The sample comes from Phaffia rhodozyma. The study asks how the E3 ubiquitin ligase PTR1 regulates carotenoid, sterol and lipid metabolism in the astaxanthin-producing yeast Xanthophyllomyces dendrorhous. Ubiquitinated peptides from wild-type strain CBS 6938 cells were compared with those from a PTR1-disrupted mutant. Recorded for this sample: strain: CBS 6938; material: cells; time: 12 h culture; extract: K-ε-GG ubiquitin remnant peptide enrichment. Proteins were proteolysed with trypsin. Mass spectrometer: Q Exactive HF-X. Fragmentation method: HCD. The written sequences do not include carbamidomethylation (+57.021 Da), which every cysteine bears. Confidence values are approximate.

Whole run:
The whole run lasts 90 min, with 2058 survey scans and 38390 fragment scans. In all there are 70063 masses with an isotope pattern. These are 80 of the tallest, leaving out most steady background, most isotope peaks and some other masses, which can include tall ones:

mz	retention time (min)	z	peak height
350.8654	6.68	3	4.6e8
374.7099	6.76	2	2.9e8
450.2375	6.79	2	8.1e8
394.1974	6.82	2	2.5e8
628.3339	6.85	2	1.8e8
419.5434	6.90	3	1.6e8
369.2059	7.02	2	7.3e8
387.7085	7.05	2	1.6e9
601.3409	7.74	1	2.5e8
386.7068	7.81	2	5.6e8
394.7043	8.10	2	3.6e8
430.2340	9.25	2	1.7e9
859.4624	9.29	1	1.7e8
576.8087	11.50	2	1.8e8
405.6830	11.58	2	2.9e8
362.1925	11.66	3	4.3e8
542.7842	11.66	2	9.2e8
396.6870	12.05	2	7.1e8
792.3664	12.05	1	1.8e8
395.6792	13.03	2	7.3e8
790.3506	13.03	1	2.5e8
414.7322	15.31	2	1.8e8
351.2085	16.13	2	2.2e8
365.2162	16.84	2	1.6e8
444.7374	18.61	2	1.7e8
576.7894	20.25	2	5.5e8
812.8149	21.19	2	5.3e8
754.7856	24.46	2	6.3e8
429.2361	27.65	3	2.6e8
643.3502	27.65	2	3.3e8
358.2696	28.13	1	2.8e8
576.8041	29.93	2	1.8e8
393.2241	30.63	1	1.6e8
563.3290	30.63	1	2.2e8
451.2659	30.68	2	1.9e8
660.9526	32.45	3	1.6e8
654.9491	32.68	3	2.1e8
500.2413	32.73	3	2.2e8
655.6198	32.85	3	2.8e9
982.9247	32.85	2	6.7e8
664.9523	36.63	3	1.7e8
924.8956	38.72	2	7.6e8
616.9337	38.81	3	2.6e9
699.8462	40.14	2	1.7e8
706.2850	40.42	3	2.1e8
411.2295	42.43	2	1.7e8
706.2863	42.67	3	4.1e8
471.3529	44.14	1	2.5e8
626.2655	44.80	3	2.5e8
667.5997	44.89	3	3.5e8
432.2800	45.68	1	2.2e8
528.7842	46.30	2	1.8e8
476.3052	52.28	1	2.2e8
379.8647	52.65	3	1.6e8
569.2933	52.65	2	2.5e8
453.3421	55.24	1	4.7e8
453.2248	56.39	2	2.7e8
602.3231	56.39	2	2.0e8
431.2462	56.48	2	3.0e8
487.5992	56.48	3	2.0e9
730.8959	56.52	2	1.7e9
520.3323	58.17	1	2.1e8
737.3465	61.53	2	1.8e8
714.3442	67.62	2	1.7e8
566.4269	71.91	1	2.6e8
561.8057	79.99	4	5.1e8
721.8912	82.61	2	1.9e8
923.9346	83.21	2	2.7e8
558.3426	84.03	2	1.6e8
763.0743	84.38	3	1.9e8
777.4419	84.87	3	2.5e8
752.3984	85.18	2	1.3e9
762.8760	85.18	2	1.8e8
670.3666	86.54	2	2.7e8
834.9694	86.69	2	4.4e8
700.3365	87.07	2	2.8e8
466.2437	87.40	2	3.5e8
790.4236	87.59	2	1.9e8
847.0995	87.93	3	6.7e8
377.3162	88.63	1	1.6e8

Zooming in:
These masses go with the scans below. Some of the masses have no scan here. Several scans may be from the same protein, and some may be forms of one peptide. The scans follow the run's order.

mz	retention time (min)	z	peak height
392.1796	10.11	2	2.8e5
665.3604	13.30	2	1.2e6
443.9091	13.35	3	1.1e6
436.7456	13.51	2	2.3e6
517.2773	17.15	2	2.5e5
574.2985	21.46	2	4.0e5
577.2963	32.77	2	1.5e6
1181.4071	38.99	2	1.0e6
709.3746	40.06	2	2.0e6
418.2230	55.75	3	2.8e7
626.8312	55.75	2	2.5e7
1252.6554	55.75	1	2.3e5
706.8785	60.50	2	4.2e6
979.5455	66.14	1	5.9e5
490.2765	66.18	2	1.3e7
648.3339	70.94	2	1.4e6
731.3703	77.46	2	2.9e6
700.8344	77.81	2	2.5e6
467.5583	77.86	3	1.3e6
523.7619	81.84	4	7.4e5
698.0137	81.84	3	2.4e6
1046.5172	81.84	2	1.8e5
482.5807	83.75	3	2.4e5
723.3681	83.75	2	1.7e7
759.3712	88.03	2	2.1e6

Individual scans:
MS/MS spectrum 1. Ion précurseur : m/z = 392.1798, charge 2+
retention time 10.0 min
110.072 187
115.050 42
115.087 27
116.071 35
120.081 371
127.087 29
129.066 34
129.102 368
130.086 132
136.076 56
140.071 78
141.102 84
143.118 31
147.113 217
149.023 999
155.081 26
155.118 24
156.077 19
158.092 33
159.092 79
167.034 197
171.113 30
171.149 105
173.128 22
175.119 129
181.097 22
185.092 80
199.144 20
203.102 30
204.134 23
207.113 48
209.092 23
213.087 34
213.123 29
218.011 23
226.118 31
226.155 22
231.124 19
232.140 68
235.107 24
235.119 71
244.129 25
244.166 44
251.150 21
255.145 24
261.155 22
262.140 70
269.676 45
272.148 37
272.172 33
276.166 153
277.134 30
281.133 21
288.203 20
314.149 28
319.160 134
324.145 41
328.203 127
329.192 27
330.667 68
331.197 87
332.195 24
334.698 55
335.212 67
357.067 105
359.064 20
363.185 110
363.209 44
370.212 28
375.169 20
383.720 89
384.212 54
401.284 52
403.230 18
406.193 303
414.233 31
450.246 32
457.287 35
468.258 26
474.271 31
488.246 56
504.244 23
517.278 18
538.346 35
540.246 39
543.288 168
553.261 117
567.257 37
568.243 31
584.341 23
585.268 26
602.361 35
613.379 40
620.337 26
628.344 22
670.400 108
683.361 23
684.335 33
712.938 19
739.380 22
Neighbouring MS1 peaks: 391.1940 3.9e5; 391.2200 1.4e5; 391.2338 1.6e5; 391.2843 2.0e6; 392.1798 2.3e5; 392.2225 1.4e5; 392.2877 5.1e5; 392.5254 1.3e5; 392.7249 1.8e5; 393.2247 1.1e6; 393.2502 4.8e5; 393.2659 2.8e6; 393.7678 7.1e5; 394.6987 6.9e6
Labelled peaks:
147.113 → y_1
262.140 → y_2
319.160 → y_3
406.193 → y_4
553.261 → y_5
277.134 → y_5²⁺
129.102 → y_1-H2O
130.086 → y_1-NH3
244.129 → y_2-H2O
213.087 → b_2-H2O
203.102 → a_2
120.081 → imm. F
Best candidate: ETFSGDK
Match probability: 0.85
Lower-ranked matches: none in contention
Protein: 6-phosphogluconate dehydrogenase, decarboxylating (A0A0F7SL06, Phaffia rhodozyma)

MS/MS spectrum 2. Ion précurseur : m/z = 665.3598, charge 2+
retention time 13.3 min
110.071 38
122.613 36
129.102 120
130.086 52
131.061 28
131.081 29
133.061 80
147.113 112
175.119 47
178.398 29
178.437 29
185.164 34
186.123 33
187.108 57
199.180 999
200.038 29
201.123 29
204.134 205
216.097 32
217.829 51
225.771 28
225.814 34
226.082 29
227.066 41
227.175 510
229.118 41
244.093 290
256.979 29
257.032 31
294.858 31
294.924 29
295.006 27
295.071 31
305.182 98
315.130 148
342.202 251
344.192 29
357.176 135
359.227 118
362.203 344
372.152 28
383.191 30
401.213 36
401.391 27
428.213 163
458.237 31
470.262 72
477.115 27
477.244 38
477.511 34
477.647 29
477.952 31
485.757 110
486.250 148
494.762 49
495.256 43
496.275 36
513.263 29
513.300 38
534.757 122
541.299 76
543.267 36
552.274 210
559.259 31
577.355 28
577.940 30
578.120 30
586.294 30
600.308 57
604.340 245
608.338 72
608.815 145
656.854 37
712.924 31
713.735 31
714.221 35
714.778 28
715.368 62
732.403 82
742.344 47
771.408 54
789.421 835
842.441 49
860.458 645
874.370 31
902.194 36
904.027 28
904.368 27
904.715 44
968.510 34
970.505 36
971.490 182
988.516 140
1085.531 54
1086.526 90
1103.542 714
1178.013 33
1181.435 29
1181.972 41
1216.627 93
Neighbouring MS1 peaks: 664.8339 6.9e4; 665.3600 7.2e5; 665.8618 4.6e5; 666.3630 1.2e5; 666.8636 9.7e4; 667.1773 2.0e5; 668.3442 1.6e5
Labelled peaks:
147.113 → y_1
204.134 → y_2
305.182 → y_3
362.203 → y_4
604.340 → y_5
732.403 → y_6
789.421 → y_7
860.458 → y_8
988.516 → y_9
494.762 → y_9²⁺
1103.542 → y_10
552.274 → y_10²⁺
1216.627 → y_11
608.815 → y_11²⁺
227.175 → b_2
342.202 → b_3
470.262 → b_4
541.299 → b_5
968.510 → b_8
129.102 → y_1-H2O
130.086 → y_1-NH3
186.123 → y_2-H2O
187.108 → y_2-NH3
344.192 → y_4-H2O
715.368 → y_6-NH3
771.408 → y_7-H2O
842.441 → y_8-H2O
970.505 → y_9-H2O
971.490 → y_9-NH3
485.757 → y_9-H2O²⁺
486.250 → y_9-NH3²⁺
1085.531 → y_10-H2O
1086.526 → y_10-NH3
543.267 → y_10-H2O²⁺
600.308 → y_11-NH3²⁺
199.180 → a_2
513.300 → a_5
201.123 → int. LD-CO
216.097 → int. GTG
229.118 → int. LD
244.093 → int. DQ
315.130 → int. DQA
357.176 → int. LDQ
372.152 → int. DQAG
401.213 → int. K(gg)GT
428.213 → int. LDQA
458.237 → int. K(gg)GTG
Best candidate: ILDQAGQK(gg)GTGK
Match probability: 0.99
Lower-ranked matches: none in contention
Protein: 6-phosphogluconate dehydrogenase, decarboxylating (A0A0F7SL06, Phaffia rhodozyma)

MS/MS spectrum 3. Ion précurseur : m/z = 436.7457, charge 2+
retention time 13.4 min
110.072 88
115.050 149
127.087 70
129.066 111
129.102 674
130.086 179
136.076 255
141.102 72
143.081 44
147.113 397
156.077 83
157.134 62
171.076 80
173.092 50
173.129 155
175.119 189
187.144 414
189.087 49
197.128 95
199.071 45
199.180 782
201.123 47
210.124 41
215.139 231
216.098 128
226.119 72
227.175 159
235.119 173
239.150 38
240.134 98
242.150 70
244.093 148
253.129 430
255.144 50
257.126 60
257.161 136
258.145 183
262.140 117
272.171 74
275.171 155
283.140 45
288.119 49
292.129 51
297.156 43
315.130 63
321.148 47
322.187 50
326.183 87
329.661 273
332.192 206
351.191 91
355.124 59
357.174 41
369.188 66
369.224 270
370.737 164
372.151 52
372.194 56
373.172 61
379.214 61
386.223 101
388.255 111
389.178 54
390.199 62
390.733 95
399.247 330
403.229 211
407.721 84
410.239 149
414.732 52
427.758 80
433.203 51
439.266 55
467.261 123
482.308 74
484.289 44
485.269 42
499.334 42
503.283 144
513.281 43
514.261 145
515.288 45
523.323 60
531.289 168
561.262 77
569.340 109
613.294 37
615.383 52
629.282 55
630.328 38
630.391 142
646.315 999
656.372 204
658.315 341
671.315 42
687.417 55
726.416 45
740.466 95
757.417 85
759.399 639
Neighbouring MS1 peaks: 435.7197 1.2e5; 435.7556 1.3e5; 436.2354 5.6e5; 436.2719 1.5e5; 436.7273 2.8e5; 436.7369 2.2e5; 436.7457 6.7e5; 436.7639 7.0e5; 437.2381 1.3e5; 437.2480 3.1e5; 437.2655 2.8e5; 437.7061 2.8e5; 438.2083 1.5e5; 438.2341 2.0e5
Against scan 2, this peptide measures about 457.23 Da lighter. The peaks in common include scan 2's b_2 and y_1. Moved by the same mass: scan 2's y_6 to 275.171 (y_2 here), y_7 to 332.192 (y_3 here), y_8 to 403.229 (y_4 here), y_9 to 531.289 (y_5 here), y_10 to 646.315 (y_6 here).
Labelled peaks:
147.113 → y_1
275.171 → y_2
332.192 → y_3
403.229 → y_4
531.289 → y_5
646.315 → y_6
759.399 → y_7
227.175 → b_2
129.102 → y_1-H2O
130.086 → y_1-NH3
257.161 → y_2-H2O
258.145 → y_2-NH3
514.261 → y_5-NH3
629.282 → y_6-NH3
199.180 → a_2
257.126 → int. QAG
315.130 → int. DQA
357.174 → int. LDQ
372.151 → int. DQAG
Best candidate: ILDQAGQK
Match probability: 0.99
Lower-ranked matches: none in contention
Protein: 6-phosphogluconate dehydrogenase, decarboxylating (A0A0F7SL06, Phaffia rhodozyma)
Probably mixed in: TNSSLPPR [z=2] - y_1 175.119, b_2 216.098, y_2 272.171, y_3 369.224, y_4 482.308, y_5 569.340, y_6 656.372

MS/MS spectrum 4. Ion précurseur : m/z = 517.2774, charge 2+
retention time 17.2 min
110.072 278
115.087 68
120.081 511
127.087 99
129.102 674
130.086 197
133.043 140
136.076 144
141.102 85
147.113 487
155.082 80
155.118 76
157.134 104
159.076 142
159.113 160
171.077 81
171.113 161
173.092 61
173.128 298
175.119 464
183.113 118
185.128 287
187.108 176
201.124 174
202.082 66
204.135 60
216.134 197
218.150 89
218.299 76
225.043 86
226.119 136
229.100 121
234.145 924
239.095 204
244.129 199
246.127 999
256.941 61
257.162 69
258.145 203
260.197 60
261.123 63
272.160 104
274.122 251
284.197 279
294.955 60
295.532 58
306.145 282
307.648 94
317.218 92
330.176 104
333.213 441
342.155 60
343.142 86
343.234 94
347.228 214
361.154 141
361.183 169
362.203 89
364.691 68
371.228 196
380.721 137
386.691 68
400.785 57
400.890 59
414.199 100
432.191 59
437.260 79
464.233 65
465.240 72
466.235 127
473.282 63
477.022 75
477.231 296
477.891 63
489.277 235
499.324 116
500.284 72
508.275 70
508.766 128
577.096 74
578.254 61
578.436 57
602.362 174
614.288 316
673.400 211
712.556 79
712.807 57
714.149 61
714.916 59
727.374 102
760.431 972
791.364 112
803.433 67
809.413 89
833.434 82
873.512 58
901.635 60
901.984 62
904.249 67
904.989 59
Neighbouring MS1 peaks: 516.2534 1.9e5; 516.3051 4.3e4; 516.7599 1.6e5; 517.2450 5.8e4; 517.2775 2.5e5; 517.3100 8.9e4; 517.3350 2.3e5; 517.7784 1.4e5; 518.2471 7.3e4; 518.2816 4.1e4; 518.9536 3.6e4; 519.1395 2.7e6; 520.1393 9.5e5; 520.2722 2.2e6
Labelled peaks:
175.119 → y_1
361.183 → y_3
489.277 → y_4
602.362 → y_5
673.400 → y_6
760.431 → y_7
380.721 → y_7²⁺
873.512 → y_8
437.260 → y_8²⁺
274.122 → b_2
361.154 → b_3
432.191 → b_4
343.142 → b_3-H2O
133.043 → a_1
246.127 → a_2
508.275 → p-H2O²⁺
508.766 → p-NH3²⁺
272.160 → int. LSA
Best candidate: CLSAIKGER
Match probability: 0.99
Lower-ranked matches: none in contention
Protein: 6-phosphogluconate dehydrogenase, decarboxylating (A0A0F7SL06, Phaffia rhodozyma)

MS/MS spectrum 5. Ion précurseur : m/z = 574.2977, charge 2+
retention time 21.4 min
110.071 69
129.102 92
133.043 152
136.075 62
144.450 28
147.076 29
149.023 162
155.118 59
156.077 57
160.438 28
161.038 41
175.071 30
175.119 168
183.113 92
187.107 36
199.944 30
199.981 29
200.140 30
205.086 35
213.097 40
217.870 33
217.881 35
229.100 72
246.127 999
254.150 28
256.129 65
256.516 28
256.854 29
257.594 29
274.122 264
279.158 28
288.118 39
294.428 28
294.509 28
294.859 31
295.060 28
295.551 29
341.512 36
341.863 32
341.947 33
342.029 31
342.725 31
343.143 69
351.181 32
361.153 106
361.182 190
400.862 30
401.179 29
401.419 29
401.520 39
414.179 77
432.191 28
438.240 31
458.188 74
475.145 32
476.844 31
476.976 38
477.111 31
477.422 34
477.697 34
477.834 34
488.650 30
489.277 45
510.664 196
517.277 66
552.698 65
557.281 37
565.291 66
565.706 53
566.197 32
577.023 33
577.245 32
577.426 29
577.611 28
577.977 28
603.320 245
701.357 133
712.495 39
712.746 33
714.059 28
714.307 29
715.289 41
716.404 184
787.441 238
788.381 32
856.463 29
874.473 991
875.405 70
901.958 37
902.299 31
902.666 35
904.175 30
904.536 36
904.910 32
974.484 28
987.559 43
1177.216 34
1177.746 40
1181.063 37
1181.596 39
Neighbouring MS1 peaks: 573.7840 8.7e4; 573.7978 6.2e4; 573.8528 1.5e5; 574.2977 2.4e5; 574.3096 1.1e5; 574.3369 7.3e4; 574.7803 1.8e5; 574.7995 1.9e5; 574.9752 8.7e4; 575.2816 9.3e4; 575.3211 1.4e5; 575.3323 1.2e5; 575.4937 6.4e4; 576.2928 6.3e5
Compared with scan 4, the neutral mass is about 114.04 Da heavier. Recurring here: scan 4's b_2, b_3, b_4, y_1 and y_3. Shifted by that mass: that scan's y_4 to 603.320, y_5 to 716.404, y_6 to 787.441, y_7 to 874.473, y_8 to 987.559.
Labelled peaks:
175.119 → y_1
361.182 → y_3
603.320 → y_4
716.404 → y_5
787.441 → y_6
874.473 → y_7
987.559 → y_8
274.122 → b_2
361.153 → b_3
432.191 → b_4
856.463 → y_7-H2O
343.143 → b_3-H2O
414.179 → b_4-H2O
133.043 → a_1
246.127 → a_2
565.291 → p-H2O²⁺
Best candidate: CLSAIK(gg)GER
Match probability: 0.99
Lower-ranked matches: none in contention
Protein: 6-phosphogluconate dehydrogenase, decarboxylating (A0A0F7SL06, Phaffia rhodozyma)

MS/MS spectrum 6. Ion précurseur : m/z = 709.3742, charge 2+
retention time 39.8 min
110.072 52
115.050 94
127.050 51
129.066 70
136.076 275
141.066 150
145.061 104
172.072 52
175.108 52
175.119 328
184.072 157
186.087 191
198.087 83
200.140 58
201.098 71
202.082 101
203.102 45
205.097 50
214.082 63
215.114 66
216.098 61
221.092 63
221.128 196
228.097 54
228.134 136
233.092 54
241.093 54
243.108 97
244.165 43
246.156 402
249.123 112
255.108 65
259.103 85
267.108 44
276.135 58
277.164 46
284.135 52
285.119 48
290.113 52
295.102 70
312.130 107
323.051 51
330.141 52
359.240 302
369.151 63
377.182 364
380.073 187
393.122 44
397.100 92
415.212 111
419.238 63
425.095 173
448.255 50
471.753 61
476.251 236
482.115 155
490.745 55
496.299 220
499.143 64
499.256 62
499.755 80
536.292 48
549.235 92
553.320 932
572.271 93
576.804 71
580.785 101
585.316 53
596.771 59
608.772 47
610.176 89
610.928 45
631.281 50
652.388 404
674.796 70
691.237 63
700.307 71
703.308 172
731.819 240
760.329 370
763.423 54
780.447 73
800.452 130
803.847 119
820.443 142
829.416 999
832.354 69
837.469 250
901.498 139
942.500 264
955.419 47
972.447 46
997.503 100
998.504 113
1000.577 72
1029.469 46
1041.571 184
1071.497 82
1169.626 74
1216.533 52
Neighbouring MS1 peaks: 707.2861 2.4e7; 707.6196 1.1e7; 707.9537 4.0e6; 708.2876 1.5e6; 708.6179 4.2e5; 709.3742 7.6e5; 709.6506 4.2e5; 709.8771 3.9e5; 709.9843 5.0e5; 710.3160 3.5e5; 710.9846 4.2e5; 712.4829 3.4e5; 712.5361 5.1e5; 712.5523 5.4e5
Labelled peaks:
175.119 → y_1
829.416 → y_7
415.212 → y_7²⁺
942.500 → y_8
471.753 → y_8²⁺
1041.571 → y_9
1169.626 → y_10
585.316 → y_10²⁺
249.123 → b_2
377.182 → b_3
476.251 → b_4
576.804 → y_10-NH3²⁺
221.128 → a_2
448.255 → a_4
Best candidate: TFQVLPGKENER
Match probability: 0.65
Lower-ranked matches: none in contention
Protein: 6-phosphogluconate dehydrogenase, decarboxylating (A0A0F7SL06, Phaffia rhodozyma), if the peptide is right

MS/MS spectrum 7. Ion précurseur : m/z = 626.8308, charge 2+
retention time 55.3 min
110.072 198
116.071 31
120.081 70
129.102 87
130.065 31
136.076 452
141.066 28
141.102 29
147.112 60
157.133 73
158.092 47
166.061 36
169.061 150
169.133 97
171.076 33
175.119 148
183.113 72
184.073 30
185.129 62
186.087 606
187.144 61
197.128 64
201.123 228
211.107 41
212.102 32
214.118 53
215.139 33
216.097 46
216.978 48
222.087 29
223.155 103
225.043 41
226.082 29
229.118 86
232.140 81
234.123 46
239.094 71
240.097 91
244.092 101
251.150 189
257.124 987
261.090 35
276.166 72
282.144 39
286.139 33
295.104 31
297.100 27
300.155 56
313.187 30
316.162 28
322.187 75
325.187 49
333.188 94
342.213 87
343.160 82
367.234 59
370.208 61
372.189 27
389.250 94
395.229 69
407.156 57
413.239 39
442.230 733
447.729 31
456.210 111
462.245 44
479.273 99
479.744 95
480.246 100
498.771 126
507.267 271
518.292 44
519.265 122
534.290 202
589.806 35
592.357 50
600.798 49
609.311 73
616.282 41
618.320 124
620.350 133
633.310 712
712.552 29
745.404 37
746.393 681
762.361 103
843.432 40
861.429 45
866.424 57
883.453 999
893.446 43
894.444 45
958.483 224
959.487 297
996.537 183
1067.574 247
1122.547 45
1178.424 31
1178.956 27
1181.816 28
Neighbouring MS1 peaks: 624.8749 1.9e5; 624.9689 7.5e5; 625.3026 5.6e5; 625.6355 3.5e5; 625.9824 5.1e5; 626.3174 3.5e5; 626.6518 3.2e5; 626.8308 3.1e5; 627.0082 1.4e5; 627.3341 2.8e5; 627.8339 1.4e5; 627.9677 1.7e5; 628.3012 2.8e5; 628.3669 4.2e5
Labelled peaks:
175.119 → y_1
232.140 → y_2
333.188 → y_3
519.265 → y_4
633.310 → y_5
746.393 → y_6
883.453 → y_7
442.230 → y_7²⁺
996.537 → y_8
498.771 → y_8²⁺
1067.574 → y_9
534.290 → y_9²⁺
186.087 → b_2
257.124 → b_3
370.208 → b_4
507.267 → b_5
620.350 → b_6
316.162 → y_3-NH3
616.282 → y_5-NH3
866.424 → y_7-NH3
589.806 → y_10-NH3²⁺
169.061 → b_2-NH3
240.097 → b_3-NH3
158.092 → a_2
342.213 → a_4
479.273 → a_5
592.357 → a_6
618.320 → p-NH3²⁺
157.133 → int. AI-CO
185.129 → int. AI
223.155 → int. IH-CO
251.150 → int. IH
313.187 → int. QAI
322.187 → int. AIH
110.072 → imm. H
Best candidate: GQAIHINWTGR
Match probability: 0.99
Lower-ranked matches: none in contention
Protein: 6-phosphogluconate dehydrogenase, decarboxylating (A0A0F7SL06, Phaffia rhodozyma)

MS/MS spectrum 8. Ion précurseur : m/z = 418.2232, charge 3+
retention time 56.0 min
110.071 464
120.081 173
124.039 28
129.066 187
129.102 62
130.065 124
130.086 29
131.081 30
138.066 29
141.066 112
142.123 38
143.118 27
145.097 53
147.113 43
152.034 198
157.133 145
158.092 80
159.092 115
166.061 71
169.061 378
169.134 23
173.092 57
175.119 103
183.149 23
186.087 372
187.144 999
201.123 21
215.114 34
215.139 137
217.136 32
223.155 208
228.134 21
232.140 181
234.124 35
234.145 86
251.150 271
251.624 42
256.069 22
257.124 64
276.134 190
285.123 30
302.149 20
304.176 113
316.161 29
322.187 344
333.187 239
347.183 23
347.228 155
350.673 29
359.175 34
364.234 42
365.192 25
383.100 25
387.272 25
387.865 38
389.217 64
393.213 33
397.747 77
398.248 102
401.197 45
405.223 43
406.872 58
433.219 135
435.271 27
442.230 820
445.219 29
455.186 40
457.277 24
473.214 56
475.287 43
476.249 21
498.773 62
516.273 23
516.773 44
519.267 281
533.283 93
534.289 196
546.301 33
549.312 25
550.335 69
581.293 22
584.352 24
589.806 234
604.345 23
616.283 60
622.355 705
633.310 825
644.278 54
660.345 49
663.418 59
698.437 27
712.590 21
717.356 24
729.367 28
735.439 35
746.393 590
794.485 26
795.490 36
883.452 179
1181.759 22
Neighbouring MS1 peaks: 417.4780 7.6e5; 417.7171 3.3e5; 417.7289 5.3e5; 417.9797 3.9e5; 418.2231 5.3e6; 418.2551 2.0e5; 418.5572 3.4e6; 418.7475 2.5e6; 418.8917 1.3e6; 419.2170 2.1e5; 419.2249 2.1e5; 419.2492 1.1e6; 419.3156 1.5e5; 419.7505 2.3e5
Same neutral mass as scan 7, in a different charge state. The peaks in common include that scan's y_3, y_4, y_5, y_6, y_7, y_7²⁺, y_8²⁺ and y_9²⁺.
Labelled peaks:
175.119 → y_1
232.140 → y_2
333.187 → y_3
519.267 → y_4
633.310 → y_5
746.393 → y_6
883.452 → y_7
442.230 → y_7²⁺
498.773 → y_8²⁺
534.289 → y_9²⁺
186.087 → b_2
257.124 → b_3
215.114 → y_2-NH3
316.161 → y_3-NH3
251.624 → y_4-NH3²⁺
616.283 → y_5-NH3
729.367 → y_6-NH3
589.806 → y_10-NH3²⁺
169.061 → b_2-NH3
158.092 → a_2
223.155 → int. IH-CO
228.134 → int. IN
251.150 → int. IH
322.187 → int. AIH
364.234 → int. IHI
365.192 → int. HIN
435.271 → int. AIHI
110.071 → imm. H
159.092 → imm. W
Best candidate: GQAIHINWTGR
Match probability: 0.99
Lower-ranked matches: none in contention
Protein: 6-phosphogluconate dehydrogenase, decarboxylating (A0A0F7SL06, Phaffia rhodozyma)

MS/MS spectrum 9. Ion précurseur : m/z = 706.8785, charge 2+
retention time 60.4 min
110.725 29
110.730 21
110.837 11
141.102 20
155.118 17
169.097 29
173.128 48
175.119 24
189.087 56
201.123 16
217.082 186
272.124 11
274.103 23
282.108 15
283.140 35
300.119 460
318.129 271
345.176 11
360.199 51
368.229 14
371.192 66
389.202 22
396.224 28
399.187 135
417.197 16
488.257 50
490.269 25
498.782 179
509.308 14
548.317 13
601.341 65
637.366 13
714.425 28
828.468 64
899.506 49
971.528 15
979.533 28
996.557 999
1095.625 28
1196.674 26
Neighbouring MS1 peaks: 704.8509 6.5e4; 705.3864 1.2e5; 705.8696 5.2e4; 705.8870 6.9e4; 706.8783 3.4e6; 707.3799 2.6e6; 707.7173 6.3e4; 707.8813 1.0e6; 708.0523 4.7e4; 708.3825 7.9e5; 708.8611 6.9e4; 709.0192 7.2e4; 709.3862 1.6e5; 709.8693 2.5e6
Labelled peaks:
175.119 → y_1
360.199 → y_3
488.257 → y_4
601.341 → y_5
714.425 → y_6
828.468 → y_7
899.506 → y_8
996.557 → y_9
498.782 → y_9²⁺
1095.625 → y_10
548.317 → y_10²⁺
1196.674 → y_11
217.082 → b_2
318.129 → b_3
417.197 → b_4
979.533 → y_9-NH3
490.269 → y_9-NH3²⁺
300.119 → b_3-H2O
399.187 → b_4-H2O
189.087 → a_2
389.202 → a_4
141.102 → int. PA-CO
169.097 → int. PA
173.128 → int. TV-CO
201.123 → int. TV
283.140 → int. PAN
396.224 → int. PANL
509.308 → int. PANLL
637.366 → int. PANLLQ
Best candidate: SETVPANLLQGQR
Match probability: 0.99
Lower-ranked matches: none in contention
Protein: 6-phosphogluconate dehydrogenase, decarboxylating (A0A0F7SL06, Phaffia rhodozyma)

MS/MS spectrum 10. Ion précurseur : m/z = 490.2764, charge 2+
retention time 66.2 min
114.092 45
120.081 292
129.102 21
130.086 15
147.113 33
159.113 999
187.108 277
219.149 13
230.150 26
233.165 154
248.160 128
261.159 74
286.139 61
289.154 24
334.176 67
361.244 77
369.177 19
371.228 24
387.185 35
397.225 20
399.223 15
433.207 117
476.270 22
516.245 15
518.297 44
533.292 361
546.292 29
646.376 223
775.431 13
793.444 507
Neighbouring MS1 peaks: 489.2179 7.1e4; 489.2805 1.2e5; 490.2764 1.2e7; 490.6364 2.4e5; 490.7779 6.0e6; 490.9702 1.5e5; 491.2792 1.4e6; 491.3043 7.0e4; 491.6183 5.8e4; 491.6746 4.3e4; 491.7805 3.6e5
Labelled peaks:
147.113 → y_1
248.160 → y_2
361.244 → y_3
476.270 → y_4
533.292 → y_5
646.376 → y_6
793.444 → y_7
397.225 → y_7²⁺
187.108 → b_2
334.176 → b_3
129.102 → y_1-H2O
130.086 → y_1-NH3
230.150 → y_2-H2O
775.431 → y_7-H2O
159.113 → a_2
233.165 → int. FL-CO
261.159 → int. FL
286.139 → int. LGD
387.185 → int. GDIT
399.223 → int. LGDI
433.207 → int. FLGD
120.081 → imm. F
Best candidate: SVFLGDITK
Match probability: 0.99
Lower-ranked matches: none in contention
Protein: 6-phosphogluconate dehydrogenase, decarboxylating (A0A0F7SL06, Phaffia rhodozyma)

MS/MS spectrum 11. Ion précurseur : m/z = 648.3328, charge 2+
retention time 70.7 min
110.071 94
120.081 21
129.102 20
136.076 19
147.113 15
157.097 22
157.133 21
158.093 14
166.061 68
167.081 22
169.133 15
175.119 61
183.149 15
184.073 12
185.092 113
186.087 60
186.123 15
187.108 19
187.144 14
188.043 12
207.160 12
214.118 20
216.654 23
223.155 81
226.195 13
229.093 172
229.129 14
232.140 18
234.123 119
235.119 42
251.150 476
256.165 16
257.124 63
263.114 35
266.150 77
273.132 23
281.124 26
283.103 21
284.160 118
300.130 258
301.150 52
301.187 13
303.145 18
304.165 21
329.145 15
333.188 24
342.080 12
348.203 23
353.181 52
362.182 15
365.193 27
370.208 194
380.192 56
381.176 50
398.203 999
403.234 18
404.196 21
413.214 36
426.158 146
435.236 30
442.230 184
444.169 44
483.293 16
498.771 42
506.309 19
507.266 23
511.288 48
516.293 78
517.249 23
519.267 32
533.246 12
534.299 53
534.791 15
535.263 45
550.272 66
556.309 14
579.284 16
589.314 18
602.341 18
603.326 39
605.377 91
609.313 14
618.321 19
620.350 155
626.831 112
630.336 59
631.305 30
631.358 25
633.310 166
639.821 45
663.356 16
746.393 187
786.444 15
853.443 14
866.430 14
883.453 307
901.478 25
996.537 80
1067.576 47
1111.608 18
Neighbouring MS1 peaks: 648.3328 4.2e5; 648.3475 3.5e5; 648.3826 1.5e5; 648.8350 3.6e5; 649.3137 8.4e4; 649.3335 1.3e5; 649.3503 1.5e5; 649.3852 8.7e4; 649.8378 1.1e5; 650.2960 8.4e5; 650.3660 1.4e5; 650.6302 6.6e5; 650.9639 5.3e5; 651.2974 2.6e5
Against scan 8, this peptide measures about 43.00 Da heavier. Recurring here: scan 8's y_2, y_3, y_4, y_5, y_6, y_7, y_7²⁺ and y_8²⁺. Moved by the same mass: that scan's b_2 to 229.093, b_3 to 300.130.
Labelled peaks:
175.119 → y_1
232.140 → y_2
333.188 → y_3
519.267 → y_4
633.310 → y_5
746.393 → y_6
883.453 → y_7
442.230 → y_7²⁺
996.537 → y_8
498.771 → y_8²⁺
1067.576 → y_9
229.093 → b_2
300.130 → b_3
413.214 → b_4
550.272 → b_5
663.356 → b_6
158.093 → y_1-NH3
866.430 → y_7-NH3
589.314 → y_10-H2O²⁺
283.103 → b_3-NH3
533.246 → b_5-NH3
639.821 → p-NH3²⁺
365.193 → int. HIN
110.071 → imm. H
Best candidate: (carb)-GQAIHINWTGR
Match probability: 0.85
Lower-ranked matches: none in contention
Protein: 6-phosphogluconate dehydrogenase, decarboxylating (A0A0F7SL06, Phaffia rhodozyma)

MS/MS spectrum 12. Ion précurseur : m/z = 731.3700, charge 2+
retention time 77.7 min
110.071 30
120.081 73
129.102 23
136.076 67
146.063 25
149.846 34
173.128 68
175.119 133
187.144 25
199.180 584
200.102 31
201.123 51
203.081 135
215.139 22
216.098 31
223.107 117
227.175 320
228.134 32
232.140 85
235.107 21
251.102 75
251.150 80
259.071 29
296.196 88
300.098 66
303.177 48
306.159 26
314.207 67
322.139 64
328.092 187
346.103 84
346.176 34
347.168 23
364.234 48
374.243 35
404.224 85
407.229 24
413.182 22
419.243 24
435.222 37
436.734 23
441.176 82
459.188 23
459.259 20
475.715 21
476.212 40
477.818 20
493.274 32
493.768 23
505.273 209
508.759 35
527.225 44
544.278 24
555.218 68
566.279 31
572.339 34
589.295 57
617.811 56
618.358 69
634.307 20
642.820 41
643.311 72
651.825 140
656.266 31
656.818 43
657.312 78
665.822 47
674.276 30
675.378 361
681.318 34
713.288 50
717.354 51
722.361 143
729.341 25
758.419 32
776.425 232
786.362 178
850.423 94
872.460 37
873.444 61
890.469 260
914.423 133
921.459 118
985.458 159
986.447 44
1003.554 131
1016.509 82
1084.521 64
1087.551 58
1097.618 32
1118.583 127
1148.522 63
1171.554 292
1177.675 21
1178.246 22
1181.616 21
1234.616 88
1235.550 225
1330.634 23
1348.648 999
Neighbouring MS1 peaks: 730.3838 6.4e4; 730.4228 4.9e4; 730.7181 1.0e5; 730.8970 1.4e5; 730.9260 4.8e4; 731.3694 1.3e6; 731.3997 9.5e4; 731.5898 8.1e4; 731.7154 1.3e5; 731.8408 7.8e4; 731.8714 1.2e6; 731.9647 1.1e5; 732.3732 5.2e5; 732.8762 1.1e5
Labelled peaks:
175.119 → y_1
306.159 → y_2
419.243 → y_3
566.279 → y_4
729.341 → y_5
786.362 → y_6
914.423 → y_7
985.458 → y_8
1148.522 → y_9
1235.550 → y_10
1348.648 → y_11
227.175 → b_2
314.207 → b_3
850.423 → y_7-CH4SO
921.459 → y_8-CH4SO
1084.521 → y_9-CH4SO
1171.554 → y_10-CH4SO
1330.634 → y_11-H2O
665.822 → y_11-H2O²⁺
296.196 → b_3-H2O
459.259 → b_4-H2O
199.180 → a_2
722.361 → p-H2O²⁺
322.139 → int. SYA
435.222 → int. ISYA
136.076 → imm. Y
Best candidate: IISYAQGYM(ox)LMR
Match probability: 0.90
Lower-ranked matches: none in contention
Protein: 6-phosphogluconate dehydrogenase, decarboxylating (A0A0F7SL06, Phaffia rhodozyma)

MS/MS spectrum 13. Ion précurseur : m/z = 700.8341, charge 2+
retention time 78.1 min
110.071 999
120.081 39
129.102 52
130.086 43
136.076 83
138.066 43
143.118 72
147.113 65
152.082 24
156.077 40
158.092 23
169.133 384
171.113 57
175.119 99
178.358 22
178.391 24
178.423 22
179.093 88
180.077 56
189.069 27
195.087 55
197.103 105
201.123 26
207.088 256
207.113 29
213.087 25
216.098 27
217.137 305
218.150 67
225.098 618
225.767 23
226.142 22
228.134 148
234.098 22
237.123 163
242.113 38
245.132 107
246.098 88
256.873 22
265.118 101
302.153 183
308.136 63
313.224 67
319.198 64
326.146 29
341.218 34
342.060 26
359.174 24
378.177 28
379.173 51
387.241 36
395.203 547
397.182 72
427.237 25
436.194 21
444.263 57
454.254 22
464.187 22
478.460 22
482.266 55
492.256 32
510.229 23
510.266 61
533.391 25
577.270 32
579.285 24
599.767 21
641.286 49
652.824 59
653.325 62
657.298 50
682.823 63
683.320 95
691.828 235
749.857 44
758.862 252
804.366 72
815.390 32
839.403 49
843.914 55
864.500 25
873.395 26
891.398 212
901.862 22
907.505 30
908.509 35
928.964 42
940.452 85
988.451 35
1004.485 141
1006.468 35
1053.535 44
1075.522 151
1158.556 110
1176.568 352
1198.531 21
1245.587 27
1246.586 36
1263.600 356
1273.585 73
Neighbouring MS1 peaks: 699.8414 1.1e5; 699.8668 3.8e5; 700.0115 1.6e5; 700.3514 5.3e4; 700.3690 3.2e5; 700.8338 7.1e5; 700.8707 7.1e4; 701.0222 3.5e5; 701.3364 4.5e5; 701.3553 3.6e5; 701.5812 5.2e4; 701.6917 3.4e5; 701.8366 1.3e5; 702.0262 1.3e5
Labelled peaks:
175.119 → y_1
395.203 → y_3
510.229 → y_4
657.298 → y_5
804.366 → y_6
891.398 → y_7
1004.485 → y_8
1075.522 → y_9
1176.568 → y_10
1263.600 → y_11
225.098 → b_2
326.146 → b_3
397.182 → b_4
510.266 → b_5
1006.468 → b_9
158.092 → y_1-NH3
378.177 → y_3-NH3
873.395 → y_7-H2O
1158.556 → y_10-H2O
1245.587 → y_11-H2O
207.088 → b_2-H2O
308.136 → b_3-H2O
379.173 → b_4-H2O
492.256 → b_5-H2O
579.285 → b_6-H2O
988.451 → b_9-H2O
197.103 → a_2
691.828 → p-H2O²⁺
201.123 → int. LS
110.071 → imm. H
120.081 → imm. F
136.076 → imm. Y
1246.586 → y_11-H2O isotope
Best candidate: HSTALSFFDGYR
Match probability: 0.99
Lower-ranked matches: none in contention
Protein: 6-phosphogluconate dehydrogenase, decarboxylating (A0A0F7SL06, Phaffia rhodozyma)

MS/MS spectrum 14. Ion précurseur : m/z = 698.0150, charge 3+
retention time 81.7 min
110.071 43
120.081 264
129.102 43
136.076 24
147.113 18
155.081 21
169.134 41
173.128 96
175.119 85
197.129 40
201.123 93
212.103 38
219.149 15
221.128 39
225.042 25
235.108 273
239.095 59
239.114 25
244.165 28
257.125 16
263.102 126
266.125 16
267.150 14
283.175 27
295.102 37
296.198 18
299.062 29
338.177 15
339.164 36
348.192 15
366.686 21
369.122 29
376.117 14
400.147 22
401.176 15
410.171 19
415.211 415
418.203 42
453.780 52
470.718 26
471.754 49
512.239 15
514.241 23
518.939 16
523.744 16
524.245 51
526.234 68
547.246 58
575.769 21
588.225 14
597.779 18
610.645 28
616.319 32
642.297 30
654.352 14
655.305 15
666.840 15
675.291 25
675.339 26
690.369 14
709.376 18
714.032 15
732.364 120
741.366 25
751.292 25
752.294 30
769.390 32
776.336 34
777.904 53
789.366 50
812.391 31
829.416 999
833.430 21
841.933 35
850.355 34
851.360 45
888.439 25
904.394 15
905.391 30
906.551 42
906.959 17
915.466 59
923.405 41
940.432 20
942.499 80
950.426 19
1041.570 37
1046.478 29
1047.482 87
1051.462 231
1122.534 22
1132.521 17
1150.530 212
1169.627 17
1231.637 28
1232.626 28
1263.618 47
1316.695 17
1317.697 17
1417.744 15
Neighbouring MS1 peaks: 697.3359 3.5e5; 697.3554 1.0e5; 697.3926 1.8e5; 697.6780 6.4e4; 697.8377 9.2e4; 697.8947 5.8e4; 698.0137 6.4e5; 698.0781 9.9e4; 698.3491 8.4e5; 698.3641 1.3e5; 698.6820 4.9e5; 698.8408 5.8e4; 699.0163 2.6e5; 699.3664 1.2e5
Labelled peaks:
175.119 → y_1
418.203 → y_3
547.246 → y_4
675.339 → y_5
338.177 → y_5²⁺
732.364 → y_6
366.686 → y_6²⁺
829.416 → y_7
415.211 → y_7²⁺
942.499 → y_8
471.754 → y_8²⁺
1041.570 → y_9
1169.627 → y_10
1316.695 → y_11
1417.744 → y_12
709.376 → y_12²⁺
777.904 → y_13²⁺
841.933 → y_15²⁺
915.466 → y_16²⁺
610.645 → y_16³⁺
263.102 → b_2
410.171 → b_3
675.291 → b_6
776.336 → b_7
923.405 → b_8
1051.462 → b_9
526.234 → b_9²⁺
1150.530 → b_10
575.769 → b_10²⁺
1263.618 → b_11
401.176 → y_3-NH3
812.391 → y_7-NH3
769.390 → y_13-NH3²⁺
906.959 → y_16-NH3²⁺
905.391 → b_8-H2O
1132.521 → b_10-H2O
235.108 → a_2
1122.534 → a_10
155.081 → int. PG
239.114 → int. HT
266.125 → int. GAH
283.175 → int. PGK
514.241 → int. HTFQ
655.305 → int. PGKENE
110.071 → imm. H
120.081 → imm. F
1317.697 → y_11 isotope
Best candidate: DFFGAHTFQVLPGKENER
Match probability: 0.99
Lower-ranked matches: none in contention
Protein: 6-phosphogluconate dehydrogenase, decarboxylating (A0A0F7SL06, Phaffia rhodozyma)

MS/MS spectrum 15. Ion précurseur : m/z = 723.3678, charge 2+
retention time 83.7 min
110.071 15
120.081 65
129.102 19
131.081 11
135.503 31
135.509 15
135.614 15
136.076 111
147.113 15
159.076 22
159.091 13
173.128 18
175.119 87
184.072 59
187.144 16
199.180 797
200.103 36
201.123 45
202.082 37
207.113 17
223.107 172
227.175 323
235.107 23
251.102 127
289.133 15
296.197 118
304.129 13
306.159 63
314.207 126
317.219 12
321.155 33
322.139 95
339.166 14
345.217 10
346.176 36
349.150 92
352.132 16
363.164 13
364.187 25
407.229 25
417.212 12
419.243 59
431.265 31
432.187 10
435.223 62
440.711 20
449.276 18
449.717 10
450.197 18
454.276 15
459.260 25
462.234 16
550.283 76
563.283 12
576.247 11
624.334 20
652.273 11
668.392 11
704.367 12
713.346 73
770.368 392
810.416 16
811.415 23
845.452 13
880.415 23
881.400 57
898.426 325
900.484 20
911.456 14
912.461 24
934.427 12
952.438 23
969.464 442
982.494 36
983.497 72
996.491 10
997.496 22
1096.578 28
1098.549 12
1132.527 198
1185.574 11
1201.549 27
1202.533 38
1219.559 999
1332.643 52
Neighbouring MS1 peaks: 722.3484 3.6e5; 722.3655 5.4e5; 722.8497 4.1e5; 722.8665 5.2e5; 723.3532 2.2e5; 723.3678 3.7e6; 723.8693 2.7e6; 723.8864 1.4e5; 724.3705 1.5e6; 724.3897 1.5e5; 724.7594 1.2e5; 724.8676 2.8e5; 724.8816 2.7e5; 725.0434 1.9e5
Against scan 12, this peptide measures about 16.00 Da lighter. Recurring here: scan 12's b_2, b_3, y_1, y_2 and y_3. Shifted by that mass: that scan's y_4 to 550.283, y_5 to 713.346, y_6 to 770.368, y_7 to 898.426, y_8 to 969.464.
Labelled peaks:
175.119 → y_1
306.159 → y_2
419.243 → y_3
550.283 → y_4
713.346 → y_5
770.368 → y_6
898.426 → y_7
449.717 → y_7²⁺
969.464 → y_8
1132.527 → y_9
1219.559 → y_10
1332.643 → y_11
227.175 → b_2
314.207 → b_3
289.133 → y_2-NH3
881.400 → y_7-NH3
952.438 → y_8-NH3
1201.549 → y_10-H2O
1202.533 → y_10-NH3
296.197 → b_3-H2O
459.260 → b_4-H2O
199.180 → a_2
173.128 → int. IS-CO
200.103 → int. AQ
201.123 → int. IS
207.113 → int. YA-CO
223.107 → int. SY-CO
235.107 → int. YA
251.102 → int. SY
304.129 → int. SYA-H2O
322.139 → int. SYA
346.176 → int. ISY-H2O
349.150 → int. QGY
352.132 → int. GYM
363.164 → int. YAQ
364.187 → int. ISY
435.223 → int. ISYA
450.197 → int. SYAQ
136.076 → imm. Y
Best candidate: IISYAQGYMLMR
Match probability: 0.99
Lower-ranked matches: none in contention
Protein: 6-phosphogluconate dehydrogenase, decarboxylating (A0A0F7SL06, Phaffia rhodozyma)

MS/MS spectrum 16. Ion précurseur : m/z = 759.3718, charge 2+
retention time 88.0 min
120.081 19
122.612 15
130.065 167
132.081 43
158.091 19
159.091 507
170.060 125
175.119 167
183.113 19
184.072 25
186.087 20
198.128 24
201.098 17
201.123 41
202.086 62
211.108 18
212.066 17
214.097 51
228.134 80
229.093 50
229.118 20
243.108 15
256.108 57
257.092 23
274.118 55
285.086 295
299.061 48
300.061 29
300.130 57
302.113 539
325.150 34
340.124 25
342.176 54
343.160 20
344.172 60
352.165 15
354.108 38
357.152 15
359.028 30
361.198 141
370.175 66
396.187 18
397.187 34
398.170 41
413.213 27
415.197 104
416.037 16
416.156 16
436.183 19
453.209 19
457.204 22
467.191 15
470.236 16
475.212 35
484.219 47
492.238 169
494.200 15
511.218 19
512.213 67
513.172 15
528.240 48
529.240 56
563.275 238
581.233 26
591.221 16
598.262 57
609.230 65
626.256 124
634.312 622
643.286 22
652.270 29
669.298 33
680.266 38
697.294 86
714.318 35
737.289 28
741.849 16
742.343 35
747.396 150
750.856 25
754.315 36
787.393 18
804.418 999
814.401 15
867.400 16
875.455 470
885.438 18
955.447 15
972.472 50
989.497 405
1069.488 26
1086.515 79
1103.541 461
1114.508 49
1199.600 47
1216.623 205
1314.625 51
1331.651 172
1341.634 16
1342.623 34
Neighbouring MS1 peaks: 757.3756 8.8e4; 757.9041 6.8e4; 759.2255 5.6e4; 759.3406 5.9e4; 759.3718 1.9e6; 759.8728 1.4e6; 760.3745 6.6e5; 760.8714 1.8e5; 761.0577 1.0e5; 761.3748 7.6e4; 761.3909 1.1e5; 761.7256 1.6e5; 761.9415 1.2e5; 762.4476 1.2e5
Labelled peaks:
175.119 → y_1
361.198 → y_2
492.238 → y_3
563.275 → y_4
634.312 → y_5
747.396 → y_6
804.418 → y_7
875.455 → y_8
989.497 → y_9
1103.541 → y_10
1216.623 → y_11
1331.651 → y_12
302.113 → b_2
415.197 → b_3
529.240 → b_4
643.286 → b_5
714.318 → b_6
158.091 → y_1-NH3
344.172 → y_2-NH3
475.212 → y_3-NH3
787.393 → y_7-NH3
972.472 → y_9-NH3
1086.515 → y_10-NH3
1199.600 → y_11-NH3
1314.625 → y_12-NH3
397.187 → b_3-H2O
512.213 → b_4-NH3
626.256 → b_5-NH3
697.294 → b_6-NH3
754.315 → b_7-NH3
867.400 → b_8-NH3
274.118 → a_2
750.856 → p-NH3²⁺
186.087 → int. NA
201.098 → int. NN-CO
201.123 → int. DL-CO
228.134 → int. LN
229.093 → int. NN
229.118 → int. DL
243.108 → int. NAG
300.130 → int. NNA
342.176 → int. LNN
343.160 → int. DLN
357.152 → int. NNAG
413.213 → int. LNNA
457.204 → int. DLNN
159.091 → imm. W
Best candidate: WDLNNAGIAAMWR
Match probability: 0.99
Lower-ranked matches: none in contention
Protein: 6-phosphogluconate dehydrogenase, decarboxylating (A0A0F7SL06, Phaffia rhodozyma)

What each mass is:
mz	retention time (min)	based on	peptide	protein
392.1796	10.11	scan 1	ETFSGDK	6-phosphogluconate dehydrogenase, decarboxylating (A0A0F7SL06)
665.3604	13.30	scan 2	ILDQAGQK(gg)GTGK	6-phosphogluconate dehydrogenase, decarboxylating (A0A0F7SL06)
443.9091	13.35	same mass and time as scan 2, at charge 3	ILDQAGQK(gg)GTGK	6-phosphogluconate dehydrogenase, decarboxylating (A0A0F7SL06)
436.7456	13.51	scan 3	ILDQAGQK	6-phosphogluconate dehydrogenase, decarboxylating (A0A0F7SL06)
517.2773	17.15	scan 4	CLSAIKGER	6-phosphogluconate dehydrogenase, decarboxylating (A0A0F7SL06)
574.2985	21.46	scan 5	CLSAIK(gg)GER	6-phosphogluconate dehydrogenase, decarboxylating (A0A0F7SL06)
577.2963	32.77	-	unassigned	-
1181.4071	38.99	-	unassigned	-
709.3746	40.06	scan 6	TFQVLPGKENER (uncertain)	6-phosphogluconate dehydrogenase, decarboxylating (A0A0F7SL06), if the peptide is right
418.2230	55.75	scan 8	GQAIHINWTGR	6-phosphogluconate dehydrogenase, decarboxylating (A0A0F7SL06)
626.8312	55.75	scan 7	GQAIHINWTGR	6-phosphogluconate dehydrogenase, decarboxylating (A0A0F7SL06)
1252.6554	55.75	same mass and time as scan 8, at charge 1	GQAIHINWTGR	6-phosphogluconate dehydrogenase, decarboxylating (A0A0F7SL06)
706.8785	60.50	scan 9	SETVPANLLQGQR	6-phosphogluconate dehydrogenase, decarboxylating (A0A0F7SL06)
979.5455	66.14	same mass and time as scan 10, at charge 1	SVFLGDITK	6-phosphogluconate dehydrogenase, decarboxylating (A0A0F7SL06)
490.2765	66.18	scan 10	SVFLGDITK	6-phosphogluconate dehydrogenase, decarboxylating (A0A0F7SL06)
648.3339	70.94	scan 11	(carb)-GQAIHINWTGR	6-phosphogluconate dehydrogenase, decarboxylating (A0A0F7SL06)
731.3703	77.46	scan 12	IISYAQGYM(ox)LMR	6-phosphogluconate dehydrogenase, decarboxylating (A0A0F7SL06)
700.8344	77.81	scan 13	HSTALSFFDGYR	6-phosphogluconate dehydrogenase, decarboxylating (A0A0F7SL06)
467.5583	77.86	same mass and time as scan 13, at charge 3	HSTALSFFDGYR	6-phosphogluconate dehydrogenase, decarboxylating (A0A0F7SL06)
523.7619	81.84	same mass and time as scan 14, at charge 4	DFFGAHTFQVLPGKENER	6-phosphogluconate dehydrogenase, decarboxylating (A0A0F7SL06)
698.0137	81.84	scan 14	DFFGAHTFQVLPGKENER	6-phosphogluconate dehydrogenase, decarboxylating (A0A0F7SL06)
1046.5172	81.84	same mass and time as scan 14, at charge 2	DFFGAHTFQVLPGKENER	6-phosphogluconate dehydrogenase, decarboxylating (A0A0F7SL06)
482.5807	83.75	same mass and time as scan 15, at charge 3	IISYAQGYMLMR	6-phosphogluconate dehydrogenase, decarboxylating (A0A0F7SL06)
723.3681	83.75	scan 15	IISYAQGYMLMR	6-phosphogluconate dehydrogenase, decarboxylating (A0A0F7SL06)
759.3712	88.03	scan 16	WDLNNAGIAAMWR	6-phosphogluconate dehydrogenase, decarboxylating (A0A0F7SL06)

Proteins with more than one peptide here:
- Scans 1, 2, 3, 4, 5, 7, 8, 9, 10, 11, 12, 13, 14, 15 and 16: 11 peptides of 6-phosphogluconate dehydrogenase, decarboxylating (A0A0F7SL06, Phaffia rhodozyma). These scans cover residues 256-267, 291-299, 312-318, 334-345, 353-365, 372-380, 425-467 and 471-481 of its 492 residues. Scan 6 may belong here too.